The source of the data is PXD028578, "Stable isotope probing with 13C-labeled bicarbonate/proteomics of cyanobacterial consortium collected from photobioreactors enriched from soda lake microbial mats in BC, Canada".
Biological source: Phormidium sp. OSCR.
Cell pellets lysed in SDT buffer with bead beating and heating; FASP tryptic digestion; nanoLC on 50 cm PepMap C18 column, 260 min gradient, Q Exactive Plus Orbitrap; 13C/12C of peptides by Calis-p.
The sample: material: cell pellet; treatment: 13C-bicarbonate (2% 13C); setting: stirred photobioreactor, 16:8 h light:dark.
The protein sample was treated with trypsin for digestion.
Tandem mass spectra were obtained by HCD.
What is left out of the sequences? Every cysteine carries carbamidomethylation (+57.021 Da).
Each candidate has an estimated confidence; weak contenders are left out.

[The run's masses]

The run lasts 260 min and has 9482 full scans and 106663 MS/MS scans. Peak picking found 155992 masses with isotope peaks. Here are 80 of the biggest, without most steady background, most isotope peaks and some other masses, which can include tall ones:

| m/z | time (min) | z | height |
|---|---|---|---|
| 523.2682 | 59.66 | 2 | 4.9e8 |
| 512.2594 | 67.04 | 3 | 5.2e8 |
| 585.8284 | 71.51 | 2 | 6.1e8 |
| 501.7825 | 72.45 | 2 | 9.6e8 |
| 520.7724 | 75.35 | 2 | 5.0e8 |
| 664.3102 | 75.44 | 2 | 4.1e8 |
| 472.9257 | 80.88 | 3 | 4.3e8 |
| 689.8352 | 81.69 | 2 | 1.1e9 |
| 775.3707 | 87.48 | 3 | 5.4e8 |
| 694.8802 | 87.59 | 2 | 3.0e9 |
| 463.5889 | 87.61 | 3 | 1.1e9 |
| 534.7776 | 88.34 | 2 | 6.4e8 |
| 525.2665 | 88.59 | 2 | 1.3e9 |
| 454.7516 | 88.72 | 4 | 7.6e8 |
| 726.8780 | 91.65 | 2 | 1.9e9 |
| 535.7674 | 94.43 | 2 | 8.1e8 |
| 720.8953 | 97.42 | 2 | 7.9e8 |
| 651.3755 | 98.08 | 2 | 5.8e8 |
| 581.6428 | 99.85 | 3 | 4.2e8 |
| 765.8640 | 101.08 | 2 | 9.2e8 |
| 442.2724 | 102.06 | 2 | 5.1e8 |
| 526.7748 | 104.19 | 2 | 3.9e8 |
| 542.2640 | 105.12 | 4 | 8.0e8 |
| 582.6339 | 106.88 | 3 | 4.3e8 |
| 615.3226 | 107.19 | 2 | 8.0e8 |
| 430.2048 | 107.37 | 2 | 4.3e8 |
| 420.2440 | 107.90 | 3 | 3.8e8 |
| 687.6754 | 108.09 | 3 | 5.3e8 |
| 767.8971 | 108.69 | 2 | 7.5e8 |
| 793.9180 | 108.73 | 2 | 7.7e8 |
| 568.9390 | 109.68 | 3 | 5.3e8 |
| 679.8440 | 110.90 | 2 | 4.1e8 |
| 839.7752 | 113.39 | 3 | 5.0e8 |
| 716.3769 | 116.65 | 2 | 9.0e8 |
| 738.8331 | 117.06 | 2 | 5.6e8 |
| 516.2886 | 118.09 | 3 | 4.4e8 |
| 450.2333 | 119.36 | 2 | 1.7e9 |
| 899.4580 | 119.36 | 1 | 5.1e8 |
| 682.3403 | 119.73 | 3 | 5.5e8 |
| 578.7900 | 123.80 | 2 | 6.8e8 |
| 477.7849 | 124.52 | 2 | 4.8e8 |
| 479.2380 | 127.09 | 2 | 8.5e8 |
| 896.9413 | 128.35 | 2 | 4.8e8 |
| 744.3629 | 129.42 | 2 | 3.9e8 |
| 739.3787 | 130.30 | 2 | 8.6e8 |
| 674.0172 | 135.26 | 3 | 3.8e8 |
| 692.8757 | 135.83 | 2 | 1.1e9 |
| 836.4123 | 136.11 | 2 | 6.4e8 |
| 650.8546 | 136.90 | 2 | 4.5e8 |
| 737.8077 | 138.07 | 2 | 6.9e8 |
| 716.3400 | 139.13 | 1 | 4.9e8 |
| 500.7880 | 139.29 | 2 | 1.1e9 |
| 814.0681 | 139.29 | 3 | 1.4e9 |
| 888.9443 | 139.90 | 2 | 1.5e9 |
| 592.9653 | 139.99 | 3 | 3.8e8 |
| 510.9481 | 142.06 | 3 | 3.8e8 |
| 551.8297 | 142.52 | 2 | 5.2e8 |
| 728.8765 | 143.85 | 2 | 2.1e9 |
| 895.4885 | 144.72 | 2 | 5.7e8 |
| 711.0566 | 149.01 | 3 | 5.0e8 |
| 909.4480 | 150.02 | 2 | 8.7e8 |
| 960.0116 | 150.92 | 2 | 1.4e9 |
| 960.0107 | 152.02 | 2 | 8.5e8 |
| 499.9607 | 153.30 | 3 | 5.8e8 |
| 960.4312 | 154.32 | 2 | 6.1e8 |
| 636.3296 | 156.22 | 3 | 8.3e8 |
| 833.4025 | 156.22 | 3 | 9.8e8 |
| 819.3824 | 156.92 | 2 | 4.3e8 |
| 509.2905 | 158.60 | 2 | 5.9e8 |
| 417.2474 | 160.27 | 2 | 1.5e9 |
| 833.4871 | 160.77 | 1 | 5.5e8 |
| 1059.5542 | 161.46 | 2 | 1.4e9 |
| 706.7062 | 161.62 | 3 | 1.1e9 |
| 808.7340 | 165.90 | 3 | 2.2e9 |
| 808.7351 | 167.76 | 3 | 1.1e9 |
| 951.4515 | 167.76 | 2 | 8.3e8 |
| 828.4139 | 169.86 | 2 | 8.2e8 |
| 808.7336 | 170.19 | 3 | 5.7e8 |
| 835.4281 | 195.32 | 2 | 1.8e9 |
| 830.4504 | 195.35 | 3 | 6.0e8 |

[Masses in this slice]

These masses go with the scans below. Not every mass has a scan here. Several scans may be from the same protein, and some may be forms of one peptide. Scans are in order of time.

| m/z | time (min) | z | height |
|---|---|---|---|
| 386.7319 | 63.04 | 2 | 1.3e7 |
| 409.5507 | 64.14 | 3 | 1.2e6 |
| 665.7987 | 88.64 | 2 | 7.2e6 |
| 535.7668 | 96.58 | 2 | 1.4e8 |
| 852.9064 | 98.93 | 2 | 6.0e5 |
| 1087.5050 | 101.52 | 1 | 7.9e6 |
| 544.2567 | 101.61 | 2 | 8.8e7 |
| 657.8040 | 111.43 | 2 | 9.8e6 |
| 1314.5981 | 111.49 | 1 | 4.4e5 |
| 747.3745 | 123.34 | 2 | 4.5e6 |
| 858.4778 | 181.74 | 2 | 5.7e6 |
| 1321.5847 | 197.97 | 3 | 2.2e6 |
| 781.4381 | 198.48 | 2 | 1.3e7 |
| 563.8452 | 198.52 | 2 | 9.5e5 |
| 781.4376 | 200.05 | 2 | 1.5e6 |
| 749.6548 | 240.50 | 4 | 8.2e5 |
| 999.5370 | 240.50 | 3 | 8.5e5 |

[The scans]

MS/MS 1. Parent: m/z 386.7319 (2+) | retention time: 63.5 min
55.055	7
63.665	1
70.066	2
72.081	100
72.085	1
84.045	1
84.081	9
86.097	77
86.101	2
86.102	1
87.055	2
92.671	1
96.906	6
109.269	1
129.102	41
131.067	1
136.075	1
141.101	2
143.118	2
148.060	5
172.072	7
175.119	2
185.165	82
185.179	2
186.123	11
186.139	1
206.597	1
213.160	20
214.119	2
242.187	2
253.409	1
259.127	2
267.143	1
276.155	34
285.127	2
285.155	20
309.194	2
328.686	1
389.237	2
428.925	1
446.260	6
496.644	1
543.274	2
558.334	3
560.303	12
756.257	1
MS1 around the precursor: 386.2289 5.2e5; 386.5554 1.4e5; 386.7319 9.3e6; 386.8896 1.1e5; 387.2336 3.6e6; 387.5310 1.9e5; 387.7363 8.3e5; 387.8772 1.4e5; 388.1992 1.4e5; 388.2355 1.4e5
Possible sequences:
1. VLNGLKE [near certain, 98%]
Interpreted peaks:
m/z 148.060: y1
m/z 276.155: y2
m/z 389.237: y3
m/z 446.260: y4
m/z 560.303: y5
m/z 213.160: b2
m/z 259.127: y2-NH3
m/z 543.274: y5-NH3
m/z 328.686: y6-NH3 2+
m/z 309.194: b3-H2O
m/z 185.165: a2
m/z 172.072: NG internal
m/z 242.187: LK internal
m/z 285.155: LNG internal
m/z 72.081: imm. V
m/z 84.045: imm. E-H2O
m/z 84.081: imm. K-NH3
m/z 86.097: imm. L/I
m/z 87.055: imm. N

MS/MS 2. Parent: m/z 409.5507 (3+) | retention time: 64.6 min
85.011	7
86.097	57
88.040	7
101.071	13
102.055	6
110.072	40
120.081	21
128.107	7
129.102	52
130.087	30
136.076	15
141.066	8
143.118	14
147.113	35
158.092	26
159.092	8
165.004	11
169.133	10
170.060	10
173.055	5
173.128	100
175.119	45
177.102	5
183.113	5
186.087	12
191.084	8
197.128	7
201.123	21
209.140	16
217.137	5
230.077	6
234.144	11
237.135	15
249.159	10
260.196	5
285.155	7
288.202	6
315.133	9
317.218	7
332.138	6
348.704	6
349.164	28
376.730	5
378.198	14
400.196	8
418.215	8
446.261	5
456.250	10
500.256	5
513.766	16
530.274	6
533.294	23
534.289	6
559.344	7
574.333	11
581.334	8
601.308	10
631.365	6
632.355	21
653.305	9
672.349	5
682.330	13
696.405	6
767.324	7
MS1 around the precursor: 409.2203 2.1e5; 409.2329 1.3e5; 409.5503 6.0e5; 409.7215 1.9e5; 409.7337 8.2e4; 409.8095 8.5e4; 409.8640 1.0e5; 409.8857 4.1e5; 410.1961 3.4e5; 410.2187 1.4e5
Possible sequences:
1. TVDGGTHLEGLK [near certain, 99%]
Interpreted peaks:
m/z 147.113: y1
m/z 260.196: y2
m/z 317.218: y3
m/z 446.261: y4
m/z 559.344: y5
m/z 696.405: y6
m/z 348.704: y6 2+
m/z 456.250: y9 2+
m/z 513.766: y10 2+
m/z 201.123: b2
m/z 129.102: y1-H2O
m/z 130.087: y1-NH3
m/z 183.113: b2-H2O
m/z 173.128: a2
m/z 230.077: DGG internal
m/z 86.097: imm. L/I
m/z 88.040: imm. D
m/z 102.055: imm. E
m/z 110.072: imm. H

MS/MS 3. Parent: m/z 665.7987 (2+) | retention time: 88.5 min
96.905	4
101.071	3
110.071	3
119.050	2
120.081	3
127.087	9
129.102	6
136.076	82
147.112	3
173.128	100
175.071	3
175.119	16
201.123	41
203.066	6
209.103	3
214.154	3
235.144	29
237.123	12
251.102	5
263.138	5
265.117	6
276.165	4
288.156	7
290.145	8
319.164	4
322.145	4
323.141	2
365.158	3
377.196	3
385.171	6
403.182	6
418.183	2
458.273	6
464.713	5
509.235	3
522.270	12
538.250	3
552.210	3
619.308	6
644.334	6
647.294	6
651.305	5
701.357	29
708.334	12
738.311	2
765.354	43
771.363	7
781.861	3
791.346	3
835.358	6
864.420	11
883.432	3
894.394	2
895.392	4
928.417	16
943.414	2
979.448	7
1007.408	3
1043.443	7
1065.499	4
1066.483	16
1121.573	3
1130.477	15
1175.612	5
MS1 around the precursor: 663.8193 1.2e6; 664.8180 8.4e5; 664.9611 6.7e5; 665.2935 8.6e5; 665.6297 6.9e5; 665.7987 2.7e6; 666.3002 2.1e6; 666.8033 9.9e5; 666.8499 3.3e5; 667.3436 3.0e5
Possible sequences:
1. SLSDYGGESLM(ox)R [near certain, 99%]
Interpreted peaks:
m/z 175.119: y1
m/z 522.270: y4
m/z 708.334: y6
m/z 765.354: y7
m/z 928.417: y8
m/z 464.713: y8 2+
m/z 1043.443: y9
m/z 1130.477: y10
m/z 201.123: b2
m/z 288.156: b3
m/z 403.182: b4
m/z 458.273: y4-CH4SO
m/z 644.334: y6-CH4SO
m/z 701.357: y7-CH4SO
m/z 864.420: y8-CH4SO
m/z 979.448: y9-CH4SO
m/z 1066.483: y10-CH4SO
m/z 385.171: b4-H2O
m/z 173.128: a2
m/z 175.071: SD-CO internal
m/z 203.066: SD internal
m/z 136.076: imm. Y

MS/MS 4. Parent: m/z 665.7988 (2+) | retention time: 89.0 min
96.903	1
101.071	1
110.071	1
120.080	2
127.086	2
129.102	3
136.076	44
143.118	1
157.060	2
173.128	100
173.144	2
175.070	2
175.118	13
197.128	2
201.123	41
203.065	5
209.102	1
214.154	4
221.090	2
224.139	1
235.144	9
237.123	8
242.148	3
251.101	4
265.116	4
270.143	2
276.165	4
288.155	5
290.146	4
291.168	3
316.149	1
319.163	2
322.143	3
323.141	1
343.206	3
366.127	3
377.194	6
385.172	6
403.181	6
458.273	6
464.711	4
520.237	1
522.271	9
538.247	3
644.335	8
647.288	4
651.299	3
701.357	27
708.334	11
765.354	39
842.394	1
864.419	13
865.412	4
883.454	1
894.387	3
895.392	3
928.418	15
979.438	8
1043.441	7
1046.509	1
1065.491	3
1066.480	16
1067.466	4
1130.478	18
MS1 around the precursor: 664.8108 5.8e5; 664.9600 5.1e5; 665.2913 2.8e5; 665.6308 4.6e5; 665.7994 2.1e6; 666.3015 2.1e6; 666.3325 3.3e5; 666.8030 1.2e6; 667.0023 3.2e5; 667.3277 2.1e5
The same precursor as scan 3. Recurring here: scan 3's y1, y4, y6, y7, y8, y8 2+, y9 and y10.
Possible sequences:
1. SLSDYGGESLM(ox)R [near certain, 99%]
Interpreted peaks:
m/z 175.118: y1
m/z 522.271: y4
m/z 708.334: y6
m/z 765.354: y7
m/z 928.418: y8
m/z 464.711: y8 2+
m/z 1043.441: y9
m/z 1130.478: y10
m/z 201.123: b2
m/z 288.155: b3
m/z 403.181: b4
m/z 458.273: y4-CH4SO
m/z 644.335: y6-CH4SO
m/z 701.357: y7-CH4SO
m/z 864.419: y8-CH4SO
m/z 1066.480: y10-CH4SO
m/z 270.143: b3-H2O
m/z 385.172: b4-H2O
m/z 173.128: a2
m/z 175.070: SD-CO internal
m/z 203.065: SD internal
m/z 221.090: YG internal
m/z 316.149: LSD internal
m/z 366.127: SDY internal
m/z 136.076: imm. Y

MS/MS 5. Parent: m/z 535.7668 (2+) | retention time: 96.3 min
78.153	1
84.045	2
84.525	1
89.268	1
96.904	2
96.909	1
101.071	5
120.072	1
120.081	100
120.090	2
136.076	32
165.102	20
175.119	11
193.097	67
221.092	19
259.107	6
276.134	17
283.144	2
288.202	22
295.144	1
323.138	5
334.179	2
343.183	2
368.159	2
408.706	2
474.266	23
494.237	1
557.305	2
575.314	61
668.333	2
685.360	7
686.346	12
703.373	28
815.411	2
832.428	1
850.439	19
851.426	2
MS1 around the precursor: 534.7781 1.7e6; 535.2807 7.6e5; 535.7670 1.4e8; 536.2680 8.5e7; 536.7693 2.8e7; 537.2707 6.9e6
Possible sequences:
1. GYFQTGELR [near certain, 99%]
Interpreted peaks:
m/z 175.119: y1
m/z 288.202: y2
m/z 474.266: y4
m/z 575.314: y5
m/z 703.373: y6
m/z 850.439: y7
m/z 221.092: b2
m/z 368.159: b3
m/z 557.305: y5-H2O
m/z 685.360: y6-H2O
m/z 686.346: y6-NH3
m/z 343.183: y6-H2O 2+
m/z 832.428: y7-H2O
m/z 193.097: a2
m/z 276.134: FQ internal
m/z 84.045: imm. E-H2O
m/z 101.071: imm. Q
m/z 120.081: imm. F
m/z 136.076: imm. Y

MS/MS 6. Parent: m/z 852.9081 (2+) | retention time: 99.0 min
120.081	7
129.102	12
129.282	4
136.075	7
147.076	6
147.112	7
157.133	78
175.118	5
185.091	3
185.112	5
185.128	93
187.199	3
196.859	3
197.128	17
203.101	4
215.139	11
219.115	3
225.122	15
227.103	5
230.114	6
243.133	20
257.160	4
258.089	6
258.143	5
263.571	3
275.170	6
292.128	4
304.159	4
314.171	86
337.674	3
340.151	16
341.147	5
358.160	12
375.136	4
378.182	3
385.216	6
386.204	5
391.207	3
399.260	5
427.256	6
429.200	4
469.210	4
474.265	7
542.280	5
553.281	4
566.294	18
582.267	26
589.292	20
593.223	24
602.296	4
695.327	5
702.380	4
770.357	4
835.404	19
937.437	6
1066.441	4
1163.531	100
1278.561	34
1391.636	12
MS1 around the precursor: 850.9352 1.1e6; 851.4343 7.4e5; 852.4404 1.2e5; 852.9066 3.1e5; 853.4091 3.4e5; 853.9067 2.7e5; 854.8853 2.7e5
Possible sequences: no reliable match

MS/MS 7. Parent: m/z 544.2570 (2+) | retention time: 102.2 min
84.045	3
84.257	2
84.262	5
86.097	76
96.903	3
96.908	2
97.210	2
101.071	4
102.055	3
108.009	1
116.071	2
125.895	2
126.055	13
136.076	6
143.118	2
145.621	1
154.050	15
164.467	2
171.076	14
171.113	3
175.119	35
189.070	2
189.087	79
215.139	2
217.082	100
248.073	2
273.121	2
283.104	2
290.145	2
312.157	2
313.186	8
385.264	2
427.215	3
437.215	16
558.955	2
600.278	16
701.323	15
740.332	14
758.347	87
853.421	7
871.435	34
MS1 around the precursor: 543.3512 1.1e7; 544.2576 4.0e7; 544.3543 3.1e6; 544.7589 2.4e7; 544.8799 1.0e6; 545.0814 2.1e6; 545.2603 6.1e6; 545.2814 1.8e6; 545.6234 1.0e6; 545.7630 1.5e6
Possible sequences:
1. SEIGTYFDR [near certain, 99%]
Interpreted peaks:
m/z 175.119: y1
m/z 290.145: y2
m/z 437.215: y3
m/z 600.278: y4
m/z 701.323: y5
m/z 758.347: y6
m/z 871.435: y7
m/z 217.082: b2
m/z 273.121: y2-NH3
m/z 740.332: y6-H2O
m/z 853.421: y7-H2O
m/z 427.215: y7-H2O 2+
m/z 312.157: b3-H2O
m/z 189.087: a2
m/z 143.118: IG-CO internal
m/z 171.113: IG internal
m/z 84.045: imm. E-H2O
m/z 86.097: imm. L/I
m/z 102.055: imm. E
m/z 136.076: imm. Y

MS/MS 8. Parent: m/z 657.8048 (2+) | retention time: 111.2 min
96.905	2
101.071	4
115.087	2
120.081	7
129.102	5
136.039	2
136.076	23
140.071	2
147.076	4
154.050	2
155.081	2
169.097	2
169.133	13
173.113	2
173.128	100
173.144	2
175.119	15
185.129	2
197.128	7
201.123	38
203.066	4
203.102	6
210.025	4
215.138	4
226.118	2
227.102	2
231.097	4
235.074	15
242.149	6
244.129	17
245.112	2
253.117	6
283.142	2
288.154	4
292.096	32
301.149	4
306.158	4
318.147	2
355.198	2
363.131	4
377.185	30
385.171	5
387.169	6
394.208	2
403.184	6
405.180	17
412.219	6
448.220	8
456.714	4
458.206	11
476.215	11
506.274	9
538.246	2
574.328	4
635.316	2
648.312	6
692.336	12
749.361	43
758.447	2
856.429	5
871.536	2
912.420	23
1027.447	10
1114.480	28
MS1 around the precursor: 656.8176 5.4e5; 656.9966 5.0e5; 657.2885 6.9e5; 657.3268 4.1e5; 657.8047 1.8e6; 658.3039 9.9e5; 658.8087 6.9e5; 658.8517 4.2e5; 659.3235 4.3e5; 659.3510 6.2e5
Compared with scan 3, this peptide measures about 15.99 Da lighter. The peaks in common include that scan's b2, b3, b4 and y1. Shifted by that mass, divided by the ion's charge: scan 3's y4 to 506.274, y6 to 692.336, y7 to 749.361, y8 to 912.420, y8 2+ to 456.714.
Possible sequences:
1. SLSDYGGESLMR [near certain, 99%]
Interpreted peaks:
m/z 175.119: y1
m/z 306.158: y2
m/z 506.274: y4
m/z 635.316: y5
m/z 692.336: y6
m/z 749.361: y7
m/z 912.420: y8
m/z 456.714: y8 2+
m/z 1027.447: y9
m/z 1114.480: y10
m/z 201.123: b2
m/z 288.154: b3
m/z 403.184: b4
m/z 385.171: b4-H2O
m/z 173.128: a2
m/z 203.066: SD internal
m/z 136.076: imm. Y

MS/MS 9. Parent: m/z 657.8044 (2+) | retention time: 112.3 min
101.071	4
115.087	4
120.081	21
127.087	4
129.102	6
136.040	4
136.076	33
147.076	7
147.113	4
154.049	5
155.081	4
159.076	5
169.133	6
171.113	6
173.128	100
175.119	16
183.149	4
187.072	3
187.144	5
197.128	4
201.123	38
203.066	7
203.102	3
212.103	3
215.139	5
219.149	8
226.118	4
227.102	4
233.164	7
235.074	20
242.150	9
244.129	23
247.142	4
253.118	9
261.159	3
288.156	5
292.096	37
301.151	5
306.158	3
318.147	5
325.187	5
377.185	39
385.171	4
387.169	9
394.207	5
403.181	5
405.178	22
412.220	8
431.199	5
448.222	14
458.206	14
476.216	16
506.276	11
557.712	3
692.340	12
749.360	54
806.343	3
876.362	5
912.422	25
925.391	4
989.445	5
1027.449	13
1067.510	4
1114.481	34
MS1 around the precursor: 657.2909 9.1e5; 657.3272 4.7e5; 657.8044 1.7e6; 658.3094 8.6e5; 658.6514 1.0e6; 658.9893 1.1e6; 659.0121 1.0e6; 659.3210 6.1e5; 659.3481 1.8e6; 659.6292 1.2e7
The same precursor as scan 8. The peaks in common include that scan's y1, y2, y4, y6, y7, y8, y9 and y10.
Possible sequences:
1. SLSDYGGESLMR [near certain, 99%]
Interpreted peaks:
m/z 175.119: y1
m/z 306.158: y2
m/z 506.276: y4
m/z 692.340: y6
m/z 749.360: y7
m/z 912.422: y8
m/z 1027.449: y9
m/z 1114.481: y10
m/z 201.123: b2
m/z 288.156: b3
m/z 403.181: b4
m/z 385.171: b4-H2O
m/z 173.128: a2
m/z 159.076: GE-CO internal
m/z 187.072: GE internal
m/z 203.066: SD internal
m/z 136.076: imm. Y

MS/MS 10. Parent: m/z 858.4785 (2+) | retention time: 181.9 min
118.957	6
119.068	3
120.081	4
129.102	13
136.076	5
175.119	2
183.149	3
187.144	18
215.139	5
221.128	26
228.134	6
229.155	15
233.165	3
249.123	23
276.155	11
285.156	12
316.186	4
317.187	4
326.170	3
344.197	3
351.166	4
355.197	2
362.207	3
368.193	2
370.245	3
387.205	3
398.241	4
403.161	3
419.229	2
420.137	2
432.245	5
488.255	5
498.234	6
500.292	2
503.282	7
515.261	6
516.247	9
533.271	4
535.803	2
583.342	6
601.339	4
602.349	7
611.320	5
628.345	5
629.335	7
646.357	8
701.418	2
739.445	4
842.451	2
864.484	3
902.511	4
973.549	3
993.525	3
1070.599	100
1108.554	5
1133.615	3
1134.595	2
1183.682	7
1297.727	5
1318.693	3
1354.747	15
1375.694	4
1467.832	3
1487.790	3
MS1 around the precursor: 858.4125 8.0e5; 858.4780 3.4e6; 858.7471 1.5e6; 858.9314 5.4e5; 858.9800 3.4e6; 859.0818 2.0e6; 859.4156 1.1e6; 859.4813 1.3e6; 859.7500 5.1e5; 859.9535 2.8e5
Possible sequences:
1. TFIGNLPAYRPGLSPL [near certain, 99%]
Interpreted peaks:
m/z 229.155: y2
m/z 316.186: y3
m/z 583.342: y6
m/z 739.445: y7
m/z 902.511: y8
m/z 973.549: y9
m/z 1070.599: y10
m/z 535.803: y10 2+
m/z 1183.682: y11
m/z 1297.727: y12
m/z 1354.747: y13
m/z 1467.832: y14
m/z 249.123: b2
m/z 362.207: b3
m/z 419.229: b4
m/z 533.271: b5
m/z 646.357: b6
m/z 1133.615: b10
m/z 1487.790: b14
m/z 344.197: b3-H2O
m/z 515.261: b5-H2O
m/z 516.247: b5-NH3
m/z 628.345: b6-H2O
m/z 629.335: b6-NH3
m/z 221.128: a2
m/z 228.134: NL internal
m/z 285.156: IGN internal
m/z 355.197: PGLS internal
m/z 398.241: IGNL internal
m/z 120.081: imm. F
m/z 136.076: imm. Y

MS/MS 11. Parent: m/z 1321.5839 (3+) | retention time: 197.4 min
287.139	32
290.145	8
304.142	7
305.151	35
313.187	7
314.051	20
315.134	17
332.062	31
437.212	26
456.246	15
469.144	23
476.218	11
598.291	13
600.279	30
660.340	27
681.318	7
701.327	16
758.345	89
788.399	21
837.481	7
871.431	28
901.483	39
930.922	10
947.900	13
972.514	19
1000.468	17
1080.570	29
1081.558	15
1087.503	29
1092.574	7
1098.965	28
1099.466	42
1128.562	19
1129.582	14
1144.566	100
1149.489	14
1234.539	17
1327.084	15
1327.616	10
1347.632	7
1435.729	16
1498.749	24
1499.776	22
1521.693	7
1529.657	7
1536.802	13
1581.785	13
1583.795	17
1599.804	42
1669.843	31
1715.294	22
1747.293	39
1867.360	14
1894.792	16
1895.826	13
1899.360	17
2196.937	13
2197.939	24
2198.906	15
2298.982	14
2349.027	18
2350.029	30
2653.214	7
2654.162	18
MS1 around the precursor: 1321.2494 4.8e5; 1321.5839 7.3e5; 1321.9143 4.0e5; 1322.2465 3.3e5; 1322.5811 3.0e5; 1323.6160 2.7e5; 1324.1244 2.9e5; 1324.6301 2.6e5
Possible sequences: no confident match

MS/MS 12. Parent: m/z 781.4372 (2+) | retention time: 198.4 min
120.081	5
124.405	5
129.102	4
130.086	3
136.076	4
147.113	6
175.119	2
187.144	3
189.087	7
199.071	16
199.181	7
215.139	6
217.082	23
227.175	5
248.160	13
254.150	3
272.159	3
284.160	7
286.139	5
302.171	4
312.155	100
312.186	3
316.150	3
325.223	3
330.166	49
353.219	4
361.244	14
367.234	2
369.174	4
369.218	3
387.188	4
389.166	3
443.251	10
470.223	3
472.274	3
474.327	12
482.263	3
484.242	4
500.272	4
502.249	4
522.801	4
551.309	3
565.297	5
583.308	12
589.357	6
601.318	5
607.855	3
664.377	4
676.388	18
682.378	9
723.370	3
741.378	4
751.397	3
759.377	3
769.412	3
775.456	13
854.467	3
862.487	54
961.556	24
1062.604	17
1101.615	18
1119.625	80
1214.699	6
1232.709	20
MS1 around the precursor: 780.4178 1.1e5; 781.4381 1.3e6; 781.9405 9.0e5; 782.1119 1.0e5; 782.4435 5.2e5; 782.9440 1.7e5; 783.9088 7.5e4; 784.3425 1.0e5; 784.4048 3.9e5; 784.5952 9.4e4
Possible sequences:
1. DTLLGTVSVSDILTK [near certain, 99%]
Interpreted peaks:
m/z 147.113: y1
m/z 248.160: y2
m/z 361.244: y3
m/z 474.327: y4
m/z 589.357: y5
m/z 676.388: y6
m/z 775.456: y7
m/z 862.487: y8
m/z 961.556: y9
m/z 1062.604: y10
m/z 1119.625: y11
m/z 1232.709: y12
m/z 217.082: b2
m/z 330.166: b3
m/z 443.251: b4
m/z 500.272: b5
m/z 601.318: b6
m/z 129.102: y1-H2O
m/z 130.086: y1-NH3
m/z 472.274: y9-H2O 2+
m/z 522.801: y10-H2O 2+
m/z 1101.615: y11-H2O
m/z 551.309: y11-H2O 2+
m/z 1214.699: y12-H2O
m/z 607.855: y12-H2O 2+
m/z 199.071: b2-H2O
m/z 312.155: b3-H2O
m/z 482.263: b5-H2O
m/z 583.308: b6-H2O
m/z 682.378: b7-H2O
m/z 769.412: b8-H2O
m/z 189.087: a2
m/z 302.171: a3
m/z 187.144: TL-CO internal
m/z 199.181: LL-CO internal
m/z 215.139: TL internal
m/z 227.175: LL internal
m/z 254.150: LGT-H2O internal
m/z 272.159: LGT internal
m/z 316.150: SDI internal
m/z 389.166: SVSD internal

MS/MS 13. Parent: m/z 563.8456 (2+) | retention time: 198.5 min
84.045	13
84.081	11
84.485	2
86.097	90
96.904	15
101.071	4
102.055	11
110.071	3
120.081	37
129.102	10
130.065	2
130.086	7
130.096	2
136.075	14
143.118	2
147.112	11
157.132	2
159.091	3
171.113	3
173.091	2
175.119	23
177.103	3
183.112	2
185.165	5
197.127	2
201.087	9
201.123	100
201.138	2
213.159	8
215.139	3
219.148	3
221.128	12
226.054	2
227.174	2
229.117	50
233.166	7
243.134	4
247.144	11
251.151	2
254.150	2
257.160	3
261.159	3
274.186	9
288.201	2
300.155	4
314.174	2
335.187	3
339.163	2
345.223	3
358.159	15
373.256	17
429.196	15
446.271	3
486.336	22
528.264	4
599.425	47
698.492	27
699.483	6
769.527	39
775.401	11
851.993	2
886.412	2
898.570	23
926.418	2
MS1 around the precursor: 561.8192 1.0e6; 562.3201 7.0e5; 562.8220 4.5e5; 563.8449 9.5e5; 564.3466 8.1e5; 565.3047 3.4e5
Possible sequences: unassigned

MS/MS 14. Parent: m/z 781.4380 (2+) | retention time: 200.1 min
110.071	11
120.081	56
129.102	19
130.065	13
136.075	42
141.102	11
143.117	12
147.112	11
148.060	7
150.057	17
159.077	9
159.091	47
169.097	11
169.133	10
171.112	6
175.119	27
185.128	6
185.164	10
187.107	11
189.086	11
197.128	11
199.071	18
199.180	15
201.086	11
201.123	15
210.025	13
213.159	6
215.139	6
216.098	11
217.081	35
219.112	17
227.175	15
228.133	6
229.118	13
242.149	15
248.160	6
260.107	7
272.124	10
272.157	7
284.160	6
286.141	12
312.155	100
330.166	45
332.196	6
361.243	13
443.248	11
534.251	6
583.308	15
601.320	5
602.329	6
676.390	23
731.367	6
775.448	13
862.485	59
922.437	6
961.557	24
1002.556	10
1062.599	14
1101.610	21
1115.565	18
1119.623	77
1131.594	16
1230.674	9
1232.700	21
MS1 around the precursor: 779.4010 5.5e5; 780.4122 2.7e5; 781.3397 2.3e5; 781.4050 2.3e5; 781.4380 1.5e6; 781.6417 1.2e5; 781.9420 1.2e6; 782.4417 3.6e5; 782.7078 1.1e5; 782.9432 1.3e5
Same precursor as scan 12, but 2 min later. Shared peaks include that scan's y3, y6, y7, y8, y9, y10, y11 and y12.
Possible sequences:
1. DTLLGTVSVSDILTK [near certain, 99%]
Interpreted peaks:
m/z 147.112: y1
m/z 248.160: y2
m/z 361.243: y3
m/z 676.390: y6
m/z 775.448: y7
m/z 862.485: y8
m/z 961.557: y9
m/z 1062.599: y10
m/z 1119.623: y11
m/z 1232.700: y12
m/z 217.081: b2
m/z 330.166: b3
m/z 443.248: b4
m/z 601.320: b6
m/z 129.102: y1-H2O
m/z 1101.610: y11-H2O
m/z 199.071: b2-H2O
m/z 312.155: b3-H2O
m/z 583.308: b6-H2O
m/z 189.086: a2
m/z 143.117: LG-CO internal
m/z 159.077: GT internal
m/z 169.097: VS-H2O internal
m/z 171.112: LG internal
m/z 187.107: VS internal
m/z 197.128: TL-H2O internal
m/z 199.180: LL-CO internal
m/z 201.123: TV internal
m/z 215.139: TL internal
m/z 227.175: LL internal
m/z 229.118: DI internal

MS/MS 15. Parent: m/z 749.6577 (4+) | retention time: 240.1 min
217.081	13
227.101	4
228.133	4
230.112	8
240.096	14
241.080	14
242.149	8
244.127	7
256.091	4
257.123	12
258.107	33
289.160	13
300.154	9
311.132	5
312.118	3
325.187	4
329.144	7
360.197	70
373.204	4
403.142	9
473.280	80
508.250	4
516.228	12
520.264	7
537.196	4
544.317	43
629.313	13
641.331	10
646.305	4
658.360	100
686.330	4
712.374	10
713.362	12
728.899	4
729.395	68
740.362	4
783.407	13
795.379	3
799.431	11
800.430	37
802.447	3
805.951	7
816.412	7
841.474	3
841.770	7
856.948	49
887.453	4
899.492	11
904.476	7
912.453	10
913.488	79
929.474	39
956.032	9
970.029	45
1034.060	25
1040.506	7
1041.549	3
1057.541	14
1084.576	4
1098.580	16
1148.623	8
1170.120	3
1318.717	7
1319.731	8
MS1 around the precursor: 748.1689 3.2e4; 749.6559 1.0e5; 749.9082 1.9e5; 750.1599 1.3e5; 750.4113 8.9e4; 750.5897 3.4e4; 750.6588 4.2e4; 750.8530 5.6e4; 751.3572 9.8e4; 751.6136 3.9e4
Possible sequences:
1. DTGELLGVHIIGIHAADLIQEAANAIANR [near certain, 99%]
Interpreted peaks:
m/z 289.160: y2
m/z 360.197: y3
m/z 473.280: y4
m/z 544.317: y5
m/z 658.360: y6
m/z 729.395: y7
m/z 800.430: y8
m/z 929.474: y9
m/z 1057.541: y10
m/z 217.081: b2
m/z 403.142: b4
m/z 516.228: b5
m/z 629.313: b6
m/z 686.330: b7
m/z 1148.623: b11
m/z 1318.717: b13
m/z 799.431: b16 2+
m/z 856.948: b17 2+
m/z 913.488: b18 2+
m/z 970.029: b19 2+
m/z 1034.060: b20 2+
m/z 1098.580: b21 2+
m/z 841.770: b25 3+
m/z 641.331: y6-NH3
m/z 712.374: y7-NH3
m/z 783.407: y8-NH3
m/z 912.453: y9-NH3
m/z 1040.506: y10-NH3
m/z 520.264: y10-H2O 2+
m/z 887.453: y17-NH3 2+
m/z 256.091: b3-H2O
m/z 904.476: b18-H2O 2+
m/z 230.112: QE-CO internal
m/z 240.096: QE-H2O internal
m/z 242.149: IQ internal
m/z 257.123: AAN internal
m/z 258.107: QE internal
m/z 300.154: GEL internal
m/z 311.132: QEA-H2O internal
m/z 329.144: QEA internal
m/z 1319.731: b13 isotope

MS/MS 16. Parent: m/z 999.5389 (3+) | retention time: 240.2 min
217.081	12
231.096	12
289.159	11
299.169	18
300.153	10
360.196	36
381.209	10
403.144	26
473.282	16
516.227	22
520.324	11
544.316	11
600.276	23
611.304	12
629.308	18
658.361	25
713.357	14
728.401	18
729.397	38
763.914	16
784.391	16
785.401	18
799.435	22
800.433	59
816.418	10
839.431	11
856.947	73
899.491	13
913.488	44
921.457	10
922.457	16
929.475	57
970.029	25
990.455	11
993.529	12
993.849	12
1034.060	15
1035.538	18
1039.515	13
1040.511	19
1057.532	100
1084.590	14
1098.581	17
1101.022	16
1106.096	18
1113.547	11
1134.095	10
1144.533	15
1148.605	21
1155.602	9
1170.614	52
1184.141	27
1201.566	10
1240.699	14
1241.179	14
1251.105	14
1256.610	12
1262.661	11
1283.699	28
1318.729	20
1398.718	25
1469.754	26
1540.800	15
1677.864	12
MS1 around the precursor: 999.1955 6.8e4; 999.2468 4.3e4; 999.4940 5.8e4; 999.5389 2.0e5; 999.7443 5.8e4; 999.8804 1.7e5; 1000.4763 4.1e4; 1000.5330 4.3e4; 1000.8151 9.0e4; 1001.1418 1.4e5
Possible sequences:
1. DTGELLGVHIIGIHAADLIQEAANAIANR isolated at M+1 [near certain, 99%]
Interpreted peaks:
m/z 289.159: y2
m/z 360.196: y3
m/z 473.282: y4
m/z 544.316: y5
m/z 658.361: y6
m/z 729.397: y7
m/z 800.433: y8
m/z 929.475: y9
m/z 1057.532: y10
m/z 1170.614: y11
m/z 1283.699: y12
m/z 1398.718: y13
m/z 1469.754: y14
m/z 1540.800: y15
m/z 1677.864: y16
m/z 839.431: y16 2+
m/z 1106.096: y21 2+
m/z 1184.141: y23 2+
m/z 217.081: b2
m/z 403.144: b4
m/z 516.227: b5
m/z 629.308: b6
m/z 785.401: b8
m/z 922.457: b9
m/z 1035.538: b10
m/z 1318.729: b13
m/z 728.401: b14 2+
m/z 763.914: b15 2+
m/z 799.435: b16 2+
m/z 856.947: b17 2+
m/z 913.488: b18 2+
m/z 970.029: b19 2+
m/z 1034.060: b20 2+
m/z 1098.581: b21 2+
m/z 1134.095: b22 2+
m/z 1039.515: y10-H2O
m/z 1040.511: y10-NH3
m/z 611.304: b6-H2O
m/z 993.529: precursor-NH3 3+
m/z 299.169: NAI internal
m/z 300.153: GEL internal

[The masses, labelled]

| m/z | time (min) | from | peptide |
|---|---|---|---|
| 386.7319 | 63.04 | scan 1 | VLNGLKE |
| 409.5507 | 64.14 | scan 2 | TVDGGTHLEGLK |
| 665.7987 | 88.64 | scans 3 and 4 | SLSDYGGESLM(ox)R |
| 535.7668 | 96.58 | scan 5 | GYFQTGELR |
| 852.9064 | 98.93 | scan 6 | no label |
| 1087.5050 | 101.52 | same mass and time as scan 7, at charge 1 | SEIGTYFDR |
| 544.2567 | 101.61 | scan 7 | SEIGTYFDR |
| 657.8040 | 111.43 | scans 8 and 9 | SLSDYGGESLMR |
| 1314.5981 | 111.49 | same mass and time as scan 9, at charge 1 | SLSDYGGESLMR |
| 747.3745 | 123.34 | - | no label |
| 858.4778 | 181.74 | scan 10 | TFIGNLPAYRPGLSPL |
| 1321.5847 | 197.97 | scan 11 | no label |
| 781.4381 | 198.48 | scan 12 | DTLLGTVSVSDILTK |
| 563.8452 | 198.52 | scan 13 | no label |
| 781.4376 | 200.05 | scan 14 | DTLLGTVSVSDILTK |
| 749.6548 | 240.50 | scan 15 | DTGELLGVHIIGIHAADLIQEAANAIANR |
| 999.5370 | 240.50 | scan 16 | DTGELLGVHIIGIHAADLIQEAANAIANR isolated at M+1 |